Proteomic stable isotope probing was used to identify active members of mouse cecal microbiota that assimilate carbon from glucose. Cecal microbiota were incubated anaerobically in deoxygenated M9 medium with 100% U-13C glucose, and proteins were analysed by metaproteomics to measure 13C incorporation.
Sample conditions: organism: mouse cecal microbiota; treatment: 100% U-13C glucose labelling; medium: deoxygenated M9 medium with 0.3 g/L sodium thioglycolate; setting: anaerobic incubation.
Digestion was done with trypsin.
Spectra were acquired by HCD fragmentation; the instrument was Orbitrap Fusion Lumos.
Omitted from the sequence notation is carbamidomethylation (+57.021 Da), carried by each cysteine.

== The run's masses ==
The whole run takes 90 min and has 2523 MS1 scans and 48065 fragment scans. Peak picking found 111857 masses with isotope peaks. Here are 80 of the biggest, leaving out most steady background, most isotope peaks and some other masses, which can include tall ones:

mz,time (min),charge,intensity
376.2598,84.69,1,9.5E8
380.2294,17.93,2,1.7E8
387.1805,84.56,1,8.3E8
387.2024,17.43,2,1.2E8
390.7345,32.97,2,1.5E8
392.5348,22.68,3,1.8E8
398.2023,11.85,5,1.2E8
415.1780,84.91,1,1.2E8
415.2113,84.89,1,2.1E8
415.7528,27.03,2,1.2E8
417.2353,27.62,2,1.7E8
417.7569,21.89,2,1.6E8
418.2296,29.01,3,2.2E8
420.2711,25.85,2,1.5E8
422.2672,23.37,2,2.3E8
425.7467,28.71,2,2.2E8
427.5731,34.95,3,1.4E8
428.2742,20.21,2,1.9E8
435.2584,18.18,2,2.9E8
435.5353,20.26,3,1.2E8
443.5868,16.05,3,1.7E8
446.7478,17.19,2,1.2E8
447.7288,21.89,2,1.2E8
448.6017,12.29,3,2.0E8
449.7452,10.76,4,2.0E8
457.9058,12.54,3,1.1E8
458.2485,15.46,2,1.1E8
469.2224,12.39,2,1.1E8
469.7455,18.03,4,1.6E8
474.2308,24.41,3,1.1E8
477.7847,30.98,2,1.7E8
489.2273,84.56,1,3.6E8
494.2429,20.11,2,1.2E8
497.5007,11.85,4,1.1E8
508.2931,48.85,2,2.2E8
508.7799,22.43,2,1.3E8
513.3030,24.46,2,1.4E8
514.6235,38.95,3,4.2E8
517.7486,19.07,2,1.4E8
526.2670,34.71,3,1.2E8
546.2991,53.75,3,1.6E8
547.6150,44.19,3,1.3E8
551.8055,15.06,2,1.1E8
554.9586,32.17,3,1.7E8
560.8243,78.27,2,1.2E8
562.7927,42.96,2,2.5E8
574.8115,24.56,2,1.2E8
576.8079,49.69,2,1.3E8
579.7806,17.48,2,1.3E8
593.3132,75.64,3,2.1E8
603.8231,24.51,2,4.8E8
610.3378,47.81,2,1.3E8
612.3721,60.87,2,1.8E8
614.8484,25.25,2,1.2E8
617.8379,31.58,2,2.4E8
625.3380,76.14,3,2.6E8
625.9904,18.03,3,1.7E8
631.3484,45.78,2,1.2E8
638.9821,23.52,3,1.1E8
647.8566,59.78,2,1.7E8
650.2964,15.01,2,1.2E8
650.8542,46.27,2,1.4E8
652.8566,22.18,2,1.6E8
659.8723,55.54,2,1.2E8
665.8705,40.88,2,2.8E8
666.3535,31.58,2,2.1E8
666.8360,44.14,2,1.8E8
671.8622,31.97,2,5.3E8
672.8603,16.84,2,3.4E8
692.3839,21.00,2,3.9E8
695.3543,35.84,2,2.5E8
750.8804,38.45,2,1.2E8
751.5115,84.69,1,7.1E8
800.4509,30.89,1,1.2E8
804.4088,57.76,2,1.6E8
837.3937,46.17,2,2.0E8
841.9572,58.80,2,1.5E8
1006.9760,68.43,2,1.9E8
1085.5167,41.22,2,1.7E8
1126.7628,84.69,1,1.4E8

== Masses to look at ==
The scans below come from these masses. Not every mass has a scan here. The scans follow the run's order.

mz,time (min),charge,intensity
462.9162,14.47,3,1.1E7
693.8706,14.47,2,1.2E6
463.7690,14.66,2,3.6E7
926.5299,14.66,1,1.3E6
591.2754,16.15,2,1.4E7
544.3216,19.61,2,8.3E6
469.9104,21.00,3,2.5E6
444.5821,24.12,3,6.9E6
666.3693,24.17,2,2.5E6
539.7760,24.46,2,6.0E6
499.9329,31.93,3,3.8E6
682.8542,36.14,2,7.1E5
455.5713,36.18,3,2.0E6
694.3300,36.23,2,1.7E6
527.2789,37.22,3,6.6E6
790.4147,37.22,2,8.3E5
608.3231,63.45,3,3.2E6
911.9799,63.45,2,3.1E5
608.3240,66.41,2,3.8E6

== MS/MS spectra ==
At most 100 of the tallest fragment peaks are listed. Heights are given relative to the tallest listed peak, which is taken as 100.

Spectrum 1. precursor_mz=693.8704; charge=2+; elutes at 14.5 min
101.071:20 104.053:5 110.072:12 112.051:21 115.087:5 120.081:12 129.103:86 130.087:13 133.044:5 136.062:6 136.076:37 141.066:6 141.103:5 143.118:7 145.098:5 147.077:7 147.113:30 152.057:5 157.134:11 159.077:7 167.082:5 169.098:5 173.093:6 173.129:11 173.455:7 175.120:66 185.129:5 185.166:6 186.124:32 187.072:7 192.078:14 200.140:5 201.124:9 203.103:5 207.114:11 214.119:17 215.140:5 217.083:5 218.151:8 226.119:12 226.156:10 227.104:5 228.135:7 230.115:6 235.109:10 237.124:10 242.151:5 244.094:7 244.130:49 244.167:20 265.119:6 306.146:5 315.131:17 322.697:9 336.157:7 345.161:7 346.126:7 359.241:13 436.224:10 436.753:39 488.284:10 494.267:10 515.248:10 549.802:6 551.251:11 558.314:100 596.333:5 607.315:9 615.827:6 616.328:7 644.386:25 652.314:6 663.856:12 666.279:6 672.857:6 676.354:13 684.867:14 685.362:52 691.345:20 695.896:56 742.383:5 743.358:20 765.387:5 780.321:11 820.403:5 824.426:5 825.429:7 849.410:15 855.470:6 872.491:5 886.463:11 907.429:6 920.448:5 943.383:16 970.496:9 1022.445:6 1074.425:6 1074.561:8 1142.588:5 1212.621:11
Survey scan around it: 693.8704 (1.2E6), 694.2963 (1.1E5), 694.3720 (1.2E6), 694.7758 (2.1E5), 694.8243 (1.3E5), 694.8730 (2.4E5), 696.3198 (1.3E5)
Interpretation: GVDKDLDREALR - 99%
Fragment assignments:
ion	m/z
y_9++	558.314
a_2	129.103
y_1	175.120
precursor-NH3++	685.362
a_3	244.130
y_7++	436.753
y_5	644.386
b_7	743.358
precursor-H2O++	684.867
y_3	359.241
internal AL-CO	157.134
b_11	1212.621
y_4	488.284
y_8++	494.267
b_5	515.248
y_10-NH3++	607.315
y_8-NH3	970.496
y_10++ iso1	616.328
y_9-NH3++	549.802
y_7-NH3	855.470
y_10++	615.827
internal AL	185.129
y_6-NH3	742.383
y_7	872.491

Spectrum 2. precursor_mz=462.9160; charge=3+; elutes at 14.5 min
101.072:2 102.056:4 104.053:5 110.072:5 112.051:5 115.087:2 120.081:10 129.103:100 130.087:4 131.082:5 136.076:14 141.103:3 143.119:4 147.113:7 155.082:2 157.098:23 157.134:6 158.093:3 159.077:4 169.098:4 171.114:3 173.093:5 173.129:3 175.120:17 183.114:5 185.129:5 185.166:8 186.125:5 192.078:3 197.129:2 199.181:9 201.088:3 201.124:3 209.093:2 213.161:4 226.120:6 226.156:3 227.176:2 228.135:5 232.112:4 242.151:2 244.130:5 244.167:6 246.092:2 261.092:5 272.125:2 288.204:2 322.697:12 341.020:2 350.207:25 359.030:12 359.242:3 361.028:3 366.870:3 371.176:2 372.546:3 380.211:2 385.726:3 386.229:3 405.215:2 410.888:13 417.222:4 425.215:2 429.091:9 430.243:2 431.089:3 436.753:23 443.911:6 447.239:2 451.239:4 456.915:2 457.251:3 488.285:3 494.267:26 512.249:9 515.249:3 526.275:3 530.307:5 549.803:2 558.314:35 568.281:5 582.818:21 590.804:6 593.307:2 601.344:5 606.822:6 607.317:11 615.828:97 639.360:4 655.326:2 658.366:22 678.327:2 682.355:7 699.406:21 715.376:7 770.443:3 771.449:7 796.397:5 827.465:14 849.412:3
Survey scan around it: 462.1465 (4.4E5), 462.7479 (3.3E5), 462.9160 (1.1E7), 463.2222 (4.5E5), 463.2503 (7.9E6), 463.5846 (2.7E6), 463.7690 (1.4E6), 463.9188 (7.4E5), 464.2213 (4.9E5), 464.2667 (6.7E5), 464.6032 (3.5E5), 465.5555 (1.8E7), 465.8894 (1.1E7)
Same neutral mass as scan 1, in a different charge state and at about the same time. Recurring here: scan 1's b_5, y_1, y_3, y_4, y_7++, y_8++, y_9++ and y_10++.
Interpretation: GVDKDLDREALR - 99%
Fragment assignments:
ion	m/z
a_2	129.103
y_10++	615.828
y_9++	558.314
y_8++	494.267
y_7++	436.753
b_2	157.098
y_1	175.120
y_10+++	410.888
y_5++	322.697
y_10-NH3++	607.317
b_11++	606.822
y_11+++	443.911
internal AL-CO	157.134
a_3	244.130
internal EA-CO	173.093
internal AL	185.129
imm E	102.056
y_9+++	372.546
y_3	359.242
b_5	515.249
y_1-NH3	158.093
internal EA	201.088
y_4	488.285
precursor-H2O+++ iso1	457.251
b_3	272.125
precursor-H2O+++	456.915
y_2	288.204
y_6++	380.211
y_9-NH3++	549.803

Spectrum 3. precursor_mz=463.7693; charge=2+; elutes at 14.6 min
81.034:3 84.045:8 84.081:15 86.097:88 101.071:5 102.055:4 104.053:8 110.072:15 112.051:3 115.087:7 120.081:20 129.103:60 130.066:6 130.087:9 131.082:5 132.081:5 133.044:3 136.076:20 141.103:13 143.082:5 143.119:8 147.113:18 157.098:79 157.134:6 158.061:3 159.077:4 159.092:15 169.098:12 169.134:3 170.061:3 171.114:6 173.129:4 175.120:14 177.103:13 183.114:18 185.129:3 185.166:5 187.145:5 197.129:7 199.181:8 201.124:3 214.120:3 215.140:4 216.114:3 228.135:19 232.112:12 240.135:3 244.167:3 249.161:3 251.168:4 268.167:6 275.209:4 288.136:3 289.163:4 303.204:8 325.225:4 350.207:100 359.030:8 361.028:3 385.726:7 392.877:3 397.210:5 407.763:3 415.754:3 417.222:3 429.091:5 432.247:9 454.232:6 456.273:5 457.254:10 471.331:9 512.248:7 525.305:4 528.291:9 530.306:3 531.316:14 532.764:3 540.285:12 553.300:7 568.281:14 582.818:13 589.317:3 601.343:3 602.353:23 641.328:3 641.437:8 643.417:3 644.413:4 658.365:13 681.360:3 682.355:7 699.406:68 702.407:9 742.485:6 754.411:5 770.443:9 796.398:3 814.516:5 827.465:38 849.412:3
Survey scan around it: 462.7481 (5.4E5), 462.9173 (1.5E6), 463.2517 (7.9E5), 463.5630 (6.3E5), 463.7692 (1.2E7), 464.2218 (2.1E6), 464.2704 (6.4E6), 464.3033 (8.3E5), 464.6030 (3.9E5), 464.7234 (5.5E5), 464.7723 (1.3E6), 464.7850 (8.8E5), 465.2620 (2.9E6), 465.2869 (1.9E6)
Interpretation: VGAPAVEGVK - 99%
Fragment assignments:
ion	m/z
y_7++	350.207
b_2	157.098
y_7	699.406
a_2	129.103
y_9	827.465
y_6	602.353
b_3	228.135
y_1	147.113
imm K-NH3	84.081
y_5	531.316
internal AP-CO	141.103
internal AP	169.098
y_8	770.443
y_4	432.247
y_1-NH3	130.087
internal AV-CO	143.119
y_3	303.204
imm E-H2O	84.045
y_8++	385.726
internal PAVEGV	553.300
internal PAV	268.167
internal PAVEG	454.232
internal AV	171.114
internal PAVE	397.210
imm E	102.055
internal APA	240.135
b_8	681.360

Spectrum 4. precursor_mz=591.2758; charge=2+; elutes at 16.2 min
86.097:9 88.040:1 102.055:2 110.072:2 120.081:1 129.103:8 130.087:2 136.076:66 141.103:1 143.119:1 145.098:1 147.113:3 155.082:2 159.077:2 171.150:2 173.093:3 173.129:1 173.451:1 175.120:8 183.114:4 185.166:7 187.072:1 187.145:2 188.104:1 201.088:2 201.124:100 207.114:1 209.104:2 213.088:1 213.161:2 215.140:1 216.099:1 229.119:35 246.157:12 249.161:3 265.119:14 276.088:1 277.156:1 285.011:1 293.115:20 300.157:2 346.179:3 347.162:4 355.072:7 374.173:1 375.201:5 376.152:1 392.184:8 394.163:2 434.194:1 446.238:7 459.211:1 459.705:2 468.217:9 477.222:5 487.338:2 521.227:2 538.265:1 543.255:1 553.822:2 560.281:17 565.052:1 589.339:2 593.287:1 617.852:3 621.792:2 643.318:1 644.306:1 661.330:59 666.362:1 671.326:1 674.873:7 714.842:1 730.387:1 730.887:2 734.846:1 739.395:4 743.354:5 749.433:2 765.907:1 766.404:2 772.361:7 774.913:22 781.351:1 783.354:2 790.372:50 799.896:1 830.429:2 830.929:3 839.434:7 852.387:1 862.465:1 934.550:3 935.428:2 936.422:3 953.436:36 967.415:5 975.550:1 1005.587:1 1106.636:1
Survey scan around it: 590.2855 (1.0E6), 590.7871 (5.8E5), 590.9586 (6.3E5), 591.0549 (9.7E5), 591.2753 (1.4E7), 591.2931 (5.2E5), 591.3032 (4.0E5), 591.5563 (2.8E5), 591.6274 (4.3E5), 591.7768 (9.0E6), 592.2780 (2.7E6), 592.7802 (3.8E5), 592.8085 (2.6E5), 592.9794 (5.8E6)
Interpretation: DLYETNAEAR - 99%
Fragment assignments:
ion	m/z
a_2	201.124
imm Y	136.076
y_6	661.330
y_7	790.372
y_8	953.436
b_2	229.119
internal YE	293.115
y_5	560.281
internal YE-CO	265.119
y_2	246.157
imm L/I	86.097
y_8-H2O++	468.217
y_1	175.120
b_3	392.184
y_4	446.238
y_7-H2O	772.361
y_3	375.201
y_8++	477.222
internal AE-CO	173.093
internal LY-CO	249.161
imm E	102.055
y_8-H2O	935.428
internal AE	201.088
internal YET	394.163
b_4	521.227
y_6-NH3	644.306
y_5-NH3	543.255
a_1	88.040
internal TN	216.099
internal LY	277.156
internal YET-H2O	376.152
b_3-H2O	374.173
y_6-H2O	643.318
internal TN-CO	188.104

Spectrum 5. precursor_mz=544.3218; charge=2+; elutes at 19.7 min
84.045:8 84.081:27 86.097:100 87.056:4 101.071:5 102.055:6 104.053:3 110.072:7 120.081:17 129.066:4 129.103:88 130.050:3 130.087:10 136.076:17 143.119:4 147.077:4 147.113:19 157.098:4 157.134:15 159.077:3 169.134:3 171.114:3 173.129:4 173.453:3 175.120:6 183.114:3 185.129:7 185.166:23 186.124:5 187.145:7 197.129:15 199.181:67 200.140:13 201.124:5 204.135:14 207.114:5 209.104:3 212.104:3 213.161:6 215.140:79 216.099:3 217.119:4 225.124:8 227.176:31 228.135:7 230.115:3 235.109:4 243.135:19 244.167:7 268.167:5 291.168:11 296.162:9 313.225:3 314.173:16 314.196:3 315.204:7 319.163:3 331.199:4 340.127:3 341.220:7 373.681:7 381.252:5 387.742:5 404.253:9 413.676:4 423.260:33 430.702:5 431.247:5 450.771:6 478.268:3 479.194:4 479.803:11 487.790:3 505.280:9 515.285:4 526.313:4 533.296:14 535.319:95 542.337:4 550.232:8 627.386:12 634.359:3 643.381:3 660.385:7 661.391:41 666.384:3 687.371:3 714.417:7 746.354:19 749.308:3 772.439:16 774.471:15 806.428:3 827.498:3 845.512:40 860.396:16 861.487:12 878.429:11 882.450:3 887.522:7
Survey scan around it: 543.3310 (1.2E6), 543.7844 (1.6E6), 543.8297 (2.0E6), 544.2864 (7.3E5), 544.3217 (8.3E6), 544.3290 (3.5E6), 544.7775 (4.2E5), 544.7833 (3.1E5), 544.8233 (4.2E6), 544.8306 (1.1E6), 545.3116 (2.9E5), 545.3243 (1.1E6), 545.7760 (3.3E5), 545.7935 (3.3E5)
Interpretation: EIAIKELSGK - 99%
Fragment assignments:
ion	m/z
imm L/I	86.097
precursor-H2O++	535.319
y_1-H2O	129.103
a_2	215.140
y_6	661.391
y_8	845.512
y_8++	423.260
imm K-NH3	84.081
y_1	147.113
b_2	243.135
b_3	314.173
y_7	774.471
internal IA-CO	157.134
y_2	204.135
y_5	533.296
y_9++	479.803
y_3	291.168
y_1-NH3	130.087
b_3-H2O	296.162
y_4	404.253
imm E-H2O	84.045
b_2-H2O	225.124
internal IA	185.129
a_1	102.055
y_2-H2O	186.124
internal LS	201.124
y_7++	387.742
internal LS-CO	173.129
y_5-H2O	515.285
y_6++	331.199
y_6-H2O	643.381
internal AIK	313.225
internal LS-H2O	183.114
b_6-H2O	666.384
y_8-H2O	827.498

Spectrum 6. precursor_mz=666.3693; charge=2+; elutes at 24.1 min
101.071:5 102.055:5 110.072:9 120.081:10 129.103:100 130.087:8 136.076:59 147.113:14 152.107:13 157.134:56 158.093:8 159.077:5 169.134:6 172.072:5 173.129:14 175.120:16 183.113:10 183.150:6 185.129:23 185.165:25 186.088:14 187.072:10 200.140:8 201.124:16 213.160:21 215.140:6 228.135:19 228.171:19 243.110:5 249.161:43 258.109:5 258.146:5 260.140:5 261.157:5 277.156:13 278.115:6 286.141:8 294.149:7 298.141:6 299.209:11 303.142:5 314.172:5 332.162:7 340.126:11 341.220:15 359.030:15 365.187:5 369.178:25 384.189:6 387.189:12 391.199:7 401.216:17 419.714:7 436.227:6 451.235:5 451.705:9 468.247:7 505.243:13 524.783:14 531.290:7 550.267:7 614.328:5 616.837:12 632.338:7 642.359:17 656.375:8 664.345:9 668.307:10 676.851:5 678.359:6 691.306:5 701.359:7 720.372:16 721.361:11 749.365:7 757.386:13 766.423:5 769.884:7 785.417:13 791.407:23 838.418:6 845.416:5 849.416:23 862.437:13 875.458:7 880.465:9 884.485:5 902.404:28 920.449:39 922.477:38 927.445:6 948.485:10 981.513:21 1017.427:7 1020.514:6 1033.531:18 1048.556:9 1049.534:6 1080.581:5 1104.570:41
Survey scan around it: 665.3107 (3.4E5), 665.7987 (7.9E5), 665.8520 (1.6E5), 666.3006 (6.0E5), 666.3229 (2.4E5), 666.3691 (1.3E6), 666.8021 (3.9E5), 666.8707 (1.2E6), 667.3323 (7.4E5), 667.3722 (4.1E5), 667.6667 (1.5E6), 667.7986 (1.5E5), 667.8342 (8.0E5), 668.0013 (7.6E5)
Interpretation: VKAIYDQIPER - 99%
Fragment assignments:
ion	m/z
imm Y	136.076
y_9	1104.570
y_7	920.449
b_2	228.171
y_8	1033.531
y_5	642.359
y_3	401.216
y_1	175.120
y_6	757.386
y_10++	616.837
b_3	299.209
y_1-NH3	158.093
internal QIPE	468.247
y_3-NH3	384.189
imm Q	101.071
imm E	102.055

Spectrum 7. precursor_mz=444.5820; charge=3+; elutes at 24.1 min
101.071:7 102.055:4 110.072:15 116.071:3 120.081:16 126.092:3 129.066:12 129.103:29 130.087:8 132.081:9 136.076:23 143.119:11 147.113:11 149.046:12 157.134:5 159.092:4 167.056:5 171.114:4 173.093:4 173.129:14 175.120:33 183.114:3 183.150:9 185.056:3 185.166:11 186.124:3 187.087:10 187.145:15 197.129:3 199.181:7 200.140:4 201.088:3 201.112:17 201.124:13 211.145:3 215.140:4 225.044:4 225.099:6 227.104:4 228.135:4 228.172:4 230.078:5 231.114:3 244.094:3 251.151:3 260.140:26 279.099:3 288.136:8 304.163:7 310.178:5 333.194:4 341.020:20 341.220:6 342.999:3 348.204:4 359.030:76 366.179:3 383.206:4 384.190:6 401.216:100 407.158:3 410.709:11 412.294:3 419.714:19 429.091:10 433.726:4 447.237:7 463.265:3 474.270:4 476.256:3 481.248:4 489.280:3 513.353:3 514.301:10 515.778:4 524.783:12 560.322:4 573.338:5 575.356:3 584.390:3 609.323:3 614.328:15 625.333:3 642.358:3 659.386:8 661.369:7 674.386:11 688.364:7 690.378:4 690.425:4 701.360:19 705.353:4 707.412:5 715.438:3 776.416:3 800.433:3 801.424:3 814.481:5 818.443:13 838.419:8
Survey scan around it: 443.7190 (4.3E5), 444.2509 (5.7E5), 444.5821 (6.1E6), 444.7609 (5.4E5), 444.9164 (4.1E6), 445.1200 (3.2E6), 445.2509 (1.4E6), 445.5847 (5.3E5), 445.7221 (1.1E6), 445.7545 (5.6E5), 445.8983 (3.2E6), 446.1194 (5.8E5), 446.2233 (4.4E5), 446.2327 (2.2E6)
The same neutral mass as scan 6, at another charge and at about the same time. The peaks in common include scan 6's b_2, y_1, y_3 and y_5.
Interpretation: VKAIYDQIPER - 99%
Fragment assignments:
ion	m/z
y_3	401.216
y_1	175.120
imm Y	136.076
y_3++	201.112
b_7	818.443
y_4	514.301
imm Q	101.071
y_2	304.163
y_3-NH3	384.190
b_2	228.172
imm E	102.055
y_3-H2O	383.206
internal YDQ	407.158
b_2-NH3	211.145
b_4	412.294
b_7-H2O	800.433
b_7-NH3	801.424
y_5-NH3	625.333
y_5	642.358
b_5	575.356

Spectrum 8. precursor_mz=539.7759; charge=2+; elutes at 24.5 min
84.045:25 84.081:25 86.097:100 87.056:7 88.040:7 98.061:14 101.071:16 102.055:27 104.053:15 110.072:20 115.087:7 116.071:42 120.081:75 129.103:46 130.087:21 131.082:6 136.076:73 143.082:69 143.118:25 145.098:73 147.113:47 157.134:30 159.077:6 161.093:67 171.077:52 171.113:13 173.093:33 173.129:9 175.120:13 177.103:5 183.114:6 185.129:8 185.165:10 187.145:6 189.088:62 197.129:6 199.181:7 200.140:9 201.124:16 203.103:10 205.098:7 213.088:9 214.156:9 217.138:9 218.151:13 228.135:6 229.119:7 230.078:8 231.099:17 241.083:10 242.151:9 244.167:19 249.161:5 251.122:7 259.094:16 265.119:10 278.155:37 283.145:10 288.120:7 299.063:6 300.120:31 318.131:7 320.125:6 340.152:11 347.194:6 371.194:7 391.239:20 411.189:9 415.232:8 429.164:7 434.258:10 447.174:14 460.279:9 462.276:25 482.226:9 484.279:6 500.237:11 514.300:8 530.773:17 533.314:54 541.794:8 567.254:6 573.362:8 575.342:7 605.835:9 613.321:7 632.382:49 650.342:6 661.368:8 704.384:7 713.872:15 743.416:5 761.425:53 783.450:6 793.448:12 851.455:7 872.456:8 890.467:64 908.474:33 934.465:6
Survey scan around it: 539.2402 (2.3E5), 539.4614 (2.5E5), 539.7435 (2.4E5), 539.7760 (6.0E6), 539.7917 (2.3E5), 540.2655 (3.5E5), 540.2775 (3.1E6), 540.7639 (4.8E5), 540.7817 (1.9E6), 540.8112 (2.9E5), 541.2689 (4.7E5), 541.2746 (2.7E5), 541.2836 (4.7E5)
Interpretation: STQ[+0.9840]EVAAIMK - 99%
Fragment assignments:
ion	m/z
imm L/I	86.097
a_2	161.093
y_8	890.467
b_2	189.088
y_5	533.314
y_7	761.425
b_2-H2O	171.077
y_6	632.382
y_1	147.113
y_1-H2O	129.103
y_2	278.155
b_3-H2O	300.120
imm E	102.055
y_4	462.276
imm K-NH3	84.081
imm E-H2O	84.045
y_1-NH3	130.087
y_3	391.239
precursor-H2O++	530.773
imm M	104.053
b_4	447.174
internal VAA	242.151
y_8-H2O	872.456
b_4-H2O	429.164
internal EVAA	371.194
b_3	318.131
y_7-H2O	743.416

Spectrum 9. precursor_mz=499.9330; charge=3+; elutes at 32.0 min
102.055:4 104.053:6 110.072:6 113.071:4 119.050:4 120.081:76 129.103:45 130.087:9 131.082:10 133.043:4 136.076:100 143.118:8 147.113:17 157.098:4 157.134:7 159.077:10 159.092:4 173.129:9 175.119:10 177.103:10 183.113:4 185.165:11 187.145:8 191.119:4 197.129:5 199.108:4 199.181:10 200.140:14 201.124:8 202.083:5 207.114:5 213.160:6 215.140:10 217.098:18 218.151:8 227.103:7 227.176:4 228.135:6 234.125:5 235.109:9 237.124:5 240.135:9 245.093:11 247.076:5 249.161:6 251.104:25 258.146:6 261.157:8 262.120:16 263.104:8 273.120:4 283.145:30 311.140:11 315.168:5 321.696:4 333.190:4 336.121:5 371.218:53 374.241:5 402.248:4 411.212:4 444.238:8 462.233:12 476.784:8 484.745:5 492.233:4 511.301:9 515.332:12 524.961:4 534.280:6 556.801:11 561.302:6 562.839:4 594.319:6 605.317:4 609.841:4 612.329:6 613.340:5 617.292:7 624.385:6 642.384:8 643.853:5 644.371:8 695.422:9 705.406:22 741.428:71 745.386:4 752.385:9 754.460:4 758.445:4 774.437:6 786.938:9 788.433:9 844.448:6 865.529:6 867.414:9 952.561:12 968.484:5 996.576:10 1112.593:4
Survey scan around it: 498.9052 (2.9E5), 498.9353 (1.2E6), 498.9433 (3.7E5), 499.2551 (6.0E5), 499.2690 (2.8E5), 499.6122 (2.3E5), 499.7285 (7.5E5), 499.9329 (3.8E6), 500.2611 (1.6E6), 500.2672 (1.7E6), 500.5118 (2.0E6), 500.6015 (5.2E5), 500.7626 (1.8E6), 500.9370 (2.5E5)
Interpretation: ASNLCSGLALHINK - 90%
Fragment assignments:
ion	m/z
y_1-H2O	129.103
y_1	147.113
y_9	952.561
y_10++	556.801
y_2++	131.082
b_2	159.077
y_1-NH3	130.087
y_6	695.422
y_4	511.301
y_9++	476.784
y_2	261.157
imm H	110.072
y_8	865.529
y_5	624.385
y_11++	613.340
y_3	374.241
b_3	273.120
imm C(cam)	133.043
y_10	1112.593

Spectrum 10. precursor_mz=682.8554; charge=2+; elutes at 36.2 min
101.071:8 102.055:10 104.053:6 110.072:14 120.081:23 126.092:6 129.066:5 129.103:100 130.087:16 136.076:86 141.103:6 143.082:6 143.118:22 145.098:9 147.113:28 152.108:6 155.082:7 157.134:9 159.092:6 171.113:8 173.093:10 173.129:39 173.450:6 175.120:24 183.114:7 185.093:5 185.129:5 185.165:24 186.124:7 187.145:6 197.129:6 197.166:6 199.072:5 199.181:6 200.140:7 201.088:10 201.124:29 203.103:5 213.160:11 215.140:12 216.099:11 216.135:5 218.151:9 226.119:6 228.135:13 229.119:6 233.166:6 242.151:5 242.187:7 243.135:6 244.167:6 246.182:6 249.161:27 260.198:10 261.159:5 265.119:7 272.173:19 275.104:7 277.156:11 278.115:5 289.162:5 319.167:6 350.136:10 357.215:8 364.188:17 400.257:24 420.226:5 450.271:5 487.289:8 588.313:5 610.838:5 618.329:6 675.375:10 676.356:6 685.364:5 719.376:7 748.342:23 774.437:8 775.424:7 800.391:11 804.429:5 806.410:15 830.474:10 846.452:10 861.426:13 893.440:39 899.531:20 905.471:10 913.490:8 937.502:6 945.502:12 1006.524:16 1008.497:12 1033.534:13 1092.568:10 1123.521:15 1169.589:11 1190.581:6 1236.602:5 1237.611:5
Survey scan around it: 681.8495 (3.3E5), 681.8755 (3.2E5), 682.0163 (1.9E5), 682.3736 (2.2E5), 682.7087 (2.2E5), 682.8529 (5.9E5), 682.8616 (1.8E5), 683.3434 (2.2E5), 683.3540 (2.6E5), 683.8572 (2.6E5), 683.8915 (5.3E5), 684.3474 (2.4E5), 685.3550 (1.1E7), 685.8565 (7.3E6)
Interpretation: KLDFIAQEMNR - 45%; KLDFLAQEMNR - 45%
Fragment assignments under the best match:
ion	m/z
y_1	175.120
y_6	748.342
imm F	120.081
y_9	1123.521
y_7	861.426
y_8	1008.497
b_8	945.502
imm E	102.055
imm Q	101.071
b_3	357.215
b_2	242.187
imm M	104.053
b_10	1190.581
y_2	289.162
y_10 iso1	1237.611
y_10	1236.602

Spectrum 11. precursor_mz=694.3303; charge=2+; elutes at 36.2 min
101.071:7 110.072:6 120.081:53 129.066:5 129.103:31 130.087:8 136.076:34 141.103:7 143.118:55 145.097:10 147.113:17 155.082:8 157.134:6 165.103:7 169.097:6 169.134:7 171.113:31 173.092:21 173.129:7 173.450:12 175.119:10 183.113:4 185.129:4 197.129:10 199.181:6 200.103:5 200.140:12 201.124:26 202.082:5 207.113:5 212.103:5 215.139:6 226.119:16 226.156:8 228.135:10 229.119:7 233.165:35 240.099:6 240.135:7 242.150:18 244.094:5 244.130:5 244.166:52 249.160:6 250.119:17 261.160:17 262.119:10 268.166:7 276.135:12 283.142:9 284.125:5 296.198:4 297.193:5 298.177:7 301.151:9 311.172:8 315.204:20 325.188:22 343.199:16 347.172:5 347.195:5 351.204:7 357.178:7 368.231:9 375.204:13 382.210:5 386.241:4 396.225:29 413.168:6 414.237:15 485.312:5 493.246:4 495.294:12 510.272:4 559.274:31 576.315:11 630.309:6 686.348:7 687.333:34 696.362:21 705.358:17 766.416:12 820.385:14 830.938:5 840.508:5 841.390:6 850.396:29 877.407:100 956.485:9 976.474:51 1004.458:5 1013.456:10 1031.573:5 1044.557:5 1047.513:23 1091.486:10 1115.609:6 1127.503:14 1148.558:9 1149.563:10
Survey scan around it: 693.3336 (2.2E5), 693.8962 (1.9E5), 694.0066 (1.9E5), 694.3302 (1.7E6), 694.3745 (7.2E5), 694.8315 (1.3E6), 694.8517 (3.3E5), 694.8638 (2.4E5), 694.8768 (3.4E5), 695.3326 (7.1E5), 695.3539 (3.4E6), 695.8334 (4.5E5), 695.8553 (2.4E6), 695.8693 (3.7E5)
Interpretation: LFNYYGAPDAEK - 99%
Fragment assignments:
ion	m/z
imm F	120.081
a_2	233.165
imm Y	136.076
y_7	687.333
y_1-H2O	129.103
y_5	559.274
y_8	850.396
b_2	261.160
y_1	147.113
internal GAP	226.119
y_10	1127.503
b_3	375.204
y_9	1013.456
y_1-NH3	130.087
y_6	630.309
internal PDAE	413.168
internal APD	284.125
y_3	347.195

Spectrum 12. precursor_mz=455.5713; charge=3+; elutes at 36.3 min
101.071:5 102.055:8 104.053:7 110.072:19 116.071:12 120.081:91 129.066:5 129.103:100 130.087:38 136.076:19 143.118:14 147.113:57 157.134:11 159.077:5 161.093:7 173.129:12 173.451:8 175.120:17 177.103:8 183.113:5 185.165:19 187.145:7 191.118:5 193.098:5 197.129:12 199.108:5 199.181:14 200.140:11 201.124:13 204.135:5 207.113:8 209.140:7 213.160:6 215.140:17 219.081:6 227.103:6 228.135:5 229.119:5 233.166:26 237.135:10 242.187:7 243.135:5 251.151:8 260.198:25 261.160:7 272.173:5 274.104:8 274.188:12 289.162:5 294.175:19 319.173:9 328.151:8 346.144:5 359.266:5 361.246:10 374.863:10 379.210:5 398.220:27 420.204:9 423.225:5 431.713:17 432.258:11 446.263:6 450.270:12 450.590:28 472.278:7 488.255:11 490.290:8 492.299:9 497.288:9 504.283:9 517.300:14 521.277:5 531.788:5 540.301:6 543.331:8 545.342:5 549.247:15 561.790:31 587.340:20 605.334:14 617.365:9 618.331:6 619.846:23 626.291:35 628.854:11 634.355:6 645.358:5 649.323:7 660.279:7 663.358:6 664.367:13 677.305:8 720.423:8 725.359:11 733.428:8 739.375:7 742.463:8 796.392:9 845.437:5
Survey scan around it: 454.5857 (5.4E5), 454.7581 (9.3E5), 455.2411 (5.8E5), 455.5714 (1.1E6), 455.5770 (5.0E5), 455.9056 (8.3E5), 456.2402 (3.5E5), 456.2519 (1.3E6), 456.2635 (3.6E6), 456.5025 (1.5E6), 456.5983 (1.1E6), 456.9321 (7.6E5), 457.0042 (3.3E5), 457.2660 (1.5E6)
Interpretation: KLDFIAQEMNR - 45%; KLDFLAQEMNR - 45%
Fragment assignments under the best match:
ion	m/z
imm F	120.081
y_1	175.120
y_4	549.247
b_4	504.283
b_5	617.365
y_3	420.204
imm E	102.055
y_5	677.305
b_2	242.187
imm M	104.053
y_5-NH3	660.279
imm Q	101.071
y_2	289.162
Likely interfering peptide: KGFTSLKDMVLK, charge 3, m/z 456.26; its peaks: y_1 147.113, y_2 260.198, y_3 359.266, b_5 521.277, y_5 605.334, b_6 634.355, y_6 733.428

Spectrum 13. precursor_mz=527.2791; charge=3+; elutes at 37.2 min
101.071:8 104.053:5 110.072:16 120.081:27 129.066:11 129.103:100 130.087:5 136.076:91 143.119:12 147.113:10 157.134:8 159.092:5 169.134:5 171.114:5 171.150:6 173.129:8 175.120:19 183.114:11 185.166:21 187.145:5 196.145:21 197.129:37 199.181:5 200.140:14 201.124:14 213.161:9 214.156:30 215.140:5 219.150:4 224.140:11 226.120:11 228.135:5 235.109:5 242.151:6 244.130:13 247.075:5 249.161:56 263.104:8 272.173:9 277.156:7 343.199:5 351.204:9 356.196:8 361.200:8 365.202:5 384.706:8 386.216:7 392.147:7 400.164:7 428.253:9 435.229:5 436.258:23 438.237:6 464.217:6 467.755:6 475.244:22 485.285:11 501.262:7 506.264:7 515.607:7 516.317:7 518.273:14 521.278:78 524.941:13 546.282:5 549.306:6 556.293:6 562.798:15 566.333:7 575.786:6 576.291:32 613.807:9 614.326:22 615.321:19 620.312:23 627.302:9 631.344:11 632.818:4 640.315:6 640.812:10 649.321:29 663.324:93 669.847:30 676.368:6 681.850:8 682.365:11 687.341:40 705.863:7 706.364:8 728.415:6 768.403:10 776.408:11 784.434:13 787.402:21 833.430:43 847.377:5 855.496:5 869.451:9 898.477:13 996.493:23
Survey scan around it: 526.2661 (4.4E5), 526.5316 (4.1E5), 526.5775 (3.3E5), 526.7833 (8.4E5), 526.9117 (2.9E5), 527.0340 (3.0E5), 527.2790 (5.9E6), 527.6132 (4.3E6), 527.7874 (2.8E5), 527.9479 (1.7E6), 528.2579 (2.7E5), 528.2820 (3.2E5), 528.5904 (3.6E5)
Interpretation: QIVDKYGISTNWR - 99%
Fragment assignments:
ion	m/z
y_5	663.324
imm Y	136.076
precursor-H2O+++	521.278
y_7	833.430
y_4	576.291
a_2	214.156
y_11++	669.847
y_8	996.493
y_10++	620.312
y_3	475.244
b_7-NH3	787.402
y_1	175.120
y_9++	562.798
b_2-H2O	224.140
y_6	776.408
y_2	361.200
a_1	101.071
internal VDKY	506.264
b_5-H2O	566.333
b_2	242.151
b_4-H2O	438.237
internal DKYG	464.217
b_6-H2O++	365.202
internal VDK	343.199
imm W	159.092

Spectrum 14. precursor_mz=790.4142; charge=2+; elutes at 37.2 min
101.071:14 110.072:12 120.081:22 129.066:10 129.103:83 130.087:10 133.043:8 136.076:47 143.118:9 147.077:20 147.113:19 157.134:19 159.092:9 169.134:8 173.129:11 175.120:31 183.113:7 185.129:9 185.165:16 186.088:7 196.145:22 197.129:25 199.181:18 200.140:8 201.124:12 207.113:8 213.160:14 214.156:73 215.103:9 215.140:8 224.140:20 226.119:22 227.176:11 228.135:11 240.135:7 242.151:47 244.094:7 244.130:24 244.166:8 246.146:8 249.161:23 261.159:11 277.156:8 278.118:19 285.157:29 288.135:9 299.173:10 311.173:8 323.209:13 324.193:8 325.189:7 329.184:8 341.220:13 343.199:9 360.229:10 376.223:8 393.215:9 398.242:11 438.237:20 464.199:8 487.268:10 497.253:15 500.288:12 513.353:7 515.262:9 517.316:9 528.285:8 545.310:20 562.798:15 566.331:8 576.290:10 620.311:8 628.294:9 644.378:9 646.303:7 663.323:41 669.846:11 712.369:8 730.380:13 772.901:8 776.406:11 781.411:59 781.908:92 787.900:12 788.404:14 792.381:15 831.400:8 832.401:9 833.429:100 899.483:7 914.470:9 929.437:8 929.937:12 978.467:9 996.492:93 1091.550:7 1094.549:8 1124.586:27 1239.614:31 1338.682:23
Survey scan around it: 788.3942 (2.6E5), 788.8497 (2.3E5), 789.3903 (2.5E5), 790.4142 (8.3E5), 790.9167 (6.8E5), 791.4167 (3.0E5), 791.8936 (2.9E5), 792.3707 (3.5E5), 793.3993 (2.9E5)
Same neutral mass as scan 13, at another charge and at about the same time. Recurring here: that scan's y_4, y_5, y_6, y_7, y_8, y_9++, y_10++ and y_11++.
Interpretation: QIVDKYGISTNWR - 99%
Fragment assignments:
ion	m/z
y_7	833.429
y_8	996.492
precursor-NH3++	781.908
a_2	214.156
precursor-H2O++	781.411
imm Y	136.076
b_2	242.151
y_5	663.323
y_10	1239.614
y_1	175.120
y_9	1124.586
internal DK	244.130
y_11	1338.682
b_4-H2O	438.237
b_2-H2O	224.140
internal IV-CO	185.165
y_9++	562.798
internal IV	213.160
a_1	101.071
b_6-NH3	730.380
b_3-H2O	323.209
b_3	341.220
internal IS	201.124
y_6	776.406
y_11++	669.846
internal IS-CO	173.129
y_4	576.290
internal VD	215.103
internal VDK	343.199
imm W	159.092
y_10++	620.311
b_5-H2O	566.331
b_3-NH3	324.193
internal IS-H2O	183.113

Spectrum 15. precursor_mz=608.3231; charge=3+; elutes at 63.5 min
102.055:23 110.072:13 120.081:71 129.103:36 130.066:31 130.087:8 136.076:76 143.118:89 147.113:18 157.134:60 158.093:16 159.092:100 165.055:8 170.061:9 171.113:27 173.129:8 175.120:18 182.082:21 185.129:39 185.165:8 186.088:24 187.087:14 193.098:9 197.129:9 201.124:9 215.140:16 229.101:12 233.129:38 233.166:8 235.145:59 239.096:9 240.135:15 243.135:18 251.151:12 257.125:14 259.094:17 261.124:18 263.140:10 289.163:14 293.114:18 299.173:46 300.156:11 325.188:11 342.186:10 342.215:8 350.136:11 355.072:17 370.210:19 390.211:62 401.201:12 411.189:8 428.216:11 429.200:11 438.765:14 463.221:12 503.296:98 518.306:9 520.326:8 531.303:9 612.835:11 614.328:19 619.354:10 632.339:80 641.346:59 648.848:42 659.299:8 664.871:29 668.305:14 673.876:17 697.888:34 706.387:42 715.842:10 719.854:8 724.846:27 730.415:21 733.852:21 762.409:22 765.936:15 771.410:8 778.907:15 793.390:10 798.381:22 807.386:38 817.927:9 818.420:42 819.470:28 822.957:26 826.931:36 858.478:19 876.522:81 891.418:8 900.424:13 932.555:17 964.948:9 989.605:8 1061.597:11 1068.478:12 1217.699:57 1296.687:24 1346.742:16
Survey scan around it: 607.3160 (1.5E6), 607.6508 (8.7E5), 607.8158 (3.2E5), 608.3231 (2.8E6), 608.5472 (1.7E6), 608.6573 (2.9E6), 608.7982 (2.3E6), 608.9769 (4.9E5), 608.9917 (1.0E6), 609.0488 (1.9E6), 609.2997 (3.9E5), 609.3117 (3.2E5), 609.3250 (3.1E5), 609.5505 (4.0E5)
Interpretation: GLEELGYEIISTGGTKR - 99%
Fragment assignments:
ion	m/z
a_2	143.118
y_12-H2O++	632.339
imm Y	136.076
y_12++	641.346
y_15-NH3++	818.420
y_7	706.387
y_15++	826.931
y_13++	697.888
y_8	819.470
b_2	171.113
imm E	102.055
y_14++	762.409
y_1	175.120
y_9	932.555
y_1-NH3	158.093
internal ELGY	463.221
b_3	300.156
y_10	1061.597
internal GYE	350.136
y_11++	612.835
b_4	429.200
y_6	619.354
y_15-H2O++	817.927
y_5	518.306
y_10++	531.303
b_4-H2O	411.189
b_8	891.418

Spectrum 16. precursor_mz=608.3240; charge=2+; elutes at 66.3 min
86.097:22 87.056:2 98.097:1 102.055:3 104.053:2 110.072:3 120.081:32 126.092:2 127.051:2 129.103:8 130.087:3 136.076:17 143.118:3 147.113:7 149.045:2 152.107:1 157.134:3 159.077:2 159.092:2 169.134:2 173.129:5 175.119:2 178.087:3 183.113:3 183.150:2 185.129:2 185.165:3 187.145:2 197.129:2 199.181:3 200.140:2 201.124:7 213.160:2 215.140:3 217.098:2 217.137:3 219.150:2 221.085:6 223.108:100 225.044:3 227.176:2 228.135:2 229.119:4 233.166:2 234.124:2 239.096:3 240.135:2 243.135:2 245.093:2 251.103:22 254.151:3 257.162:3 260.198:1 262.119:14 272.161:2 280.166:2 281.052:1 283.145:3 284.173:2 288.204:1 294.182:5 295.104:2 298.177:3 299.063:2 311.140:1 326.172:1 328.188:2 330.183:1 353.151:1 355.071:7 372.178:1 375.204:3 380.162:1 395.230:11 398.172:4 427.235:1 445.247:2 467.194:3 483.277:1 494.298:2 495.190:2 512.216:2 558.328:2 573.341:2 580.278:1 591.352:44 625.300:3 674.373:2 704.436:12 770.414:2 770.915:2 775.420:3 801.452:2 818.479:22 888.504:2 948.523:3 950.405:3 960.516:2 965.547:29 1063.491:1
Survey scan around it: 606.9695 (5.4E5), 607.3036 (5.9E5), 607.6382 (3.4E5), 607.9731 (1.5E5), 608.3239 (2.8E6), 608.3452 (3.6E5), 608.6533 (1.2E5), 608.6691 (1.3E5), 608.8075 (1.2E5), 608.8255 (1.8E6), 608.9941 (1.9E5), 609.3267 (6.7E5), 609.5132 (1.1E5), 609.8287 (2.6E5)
Interpretation: SYFNLPVTFK - 99%
Fragment assignments:
ion	m/z
a_2	223.108
y_5	591.352
imm F	120.081
y_8	965.547
imm L/I	86.097
b_2	251.103
y_7	818.479
imm Y	136.076
internal FN	262.119
y_6	704.436
y_3	395.230
y_1-H2O	129.103
y_1	147.113
internal VT	201.124
y_2	294.182
internal VT-CO	173.129
b_3	398.172
y_1-NH3	130.087
internal YF-CO	283.145
internal VT-H2O	183.113
internal PVT	298.177
b_5	625.300
internal FNL	375.204
y_8-NH3	948.523
internal NL-CO	200.140
internal PV-CO	169.134
internal PV	197.129
b_4	512.216
internal NL	228.135
y_7-NH3	801.452
imm N	87.056
y_4	494.298
y_5-H2O	573.341
internal FN-CO	234.124
internal PVT-H2O	280.166
b_4-NH3	495.190
internal PVTF	445.247
internal YF	311.140
b_3-H2O	380.162
y_8++	483.277

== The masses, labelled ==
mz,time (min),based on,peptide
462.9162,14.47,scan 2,GVDKDLDREALR
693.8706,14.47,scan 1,GVDKDLDREALR
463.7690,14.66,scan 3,VGAPAVEGVK
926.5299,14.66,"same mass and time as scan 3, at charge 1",VGAPAVEGVK
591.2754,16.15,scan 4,DLYETNAEAR
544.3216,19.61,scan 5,EIAIKELSGK
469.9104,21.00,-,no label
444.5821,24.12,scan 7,VKAIYDQIPER
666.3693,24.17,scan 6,VKAIYDQIPER
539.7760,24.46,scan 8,STQ[+0.9840]EVAAIMK
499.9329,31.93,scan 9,ASNLCSGLALHINK
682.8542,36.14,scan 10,KLDFIAQEMNR (I or L uncertain)
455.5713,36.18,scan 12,KLDFIAQEMNR (I or L uncertain)
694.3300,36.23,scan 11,LFNYYGAPDAEK
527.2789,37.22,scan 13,QIVDKYGISTNWR
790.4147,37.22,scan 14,QIVDKYGISTNWR
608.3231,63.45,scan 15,GLEELGYEIISTGGTKR
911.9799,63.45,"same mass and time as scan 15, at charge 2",GLEELGYEIISTGGTKR
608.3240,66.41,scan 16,SYFNLPVTFK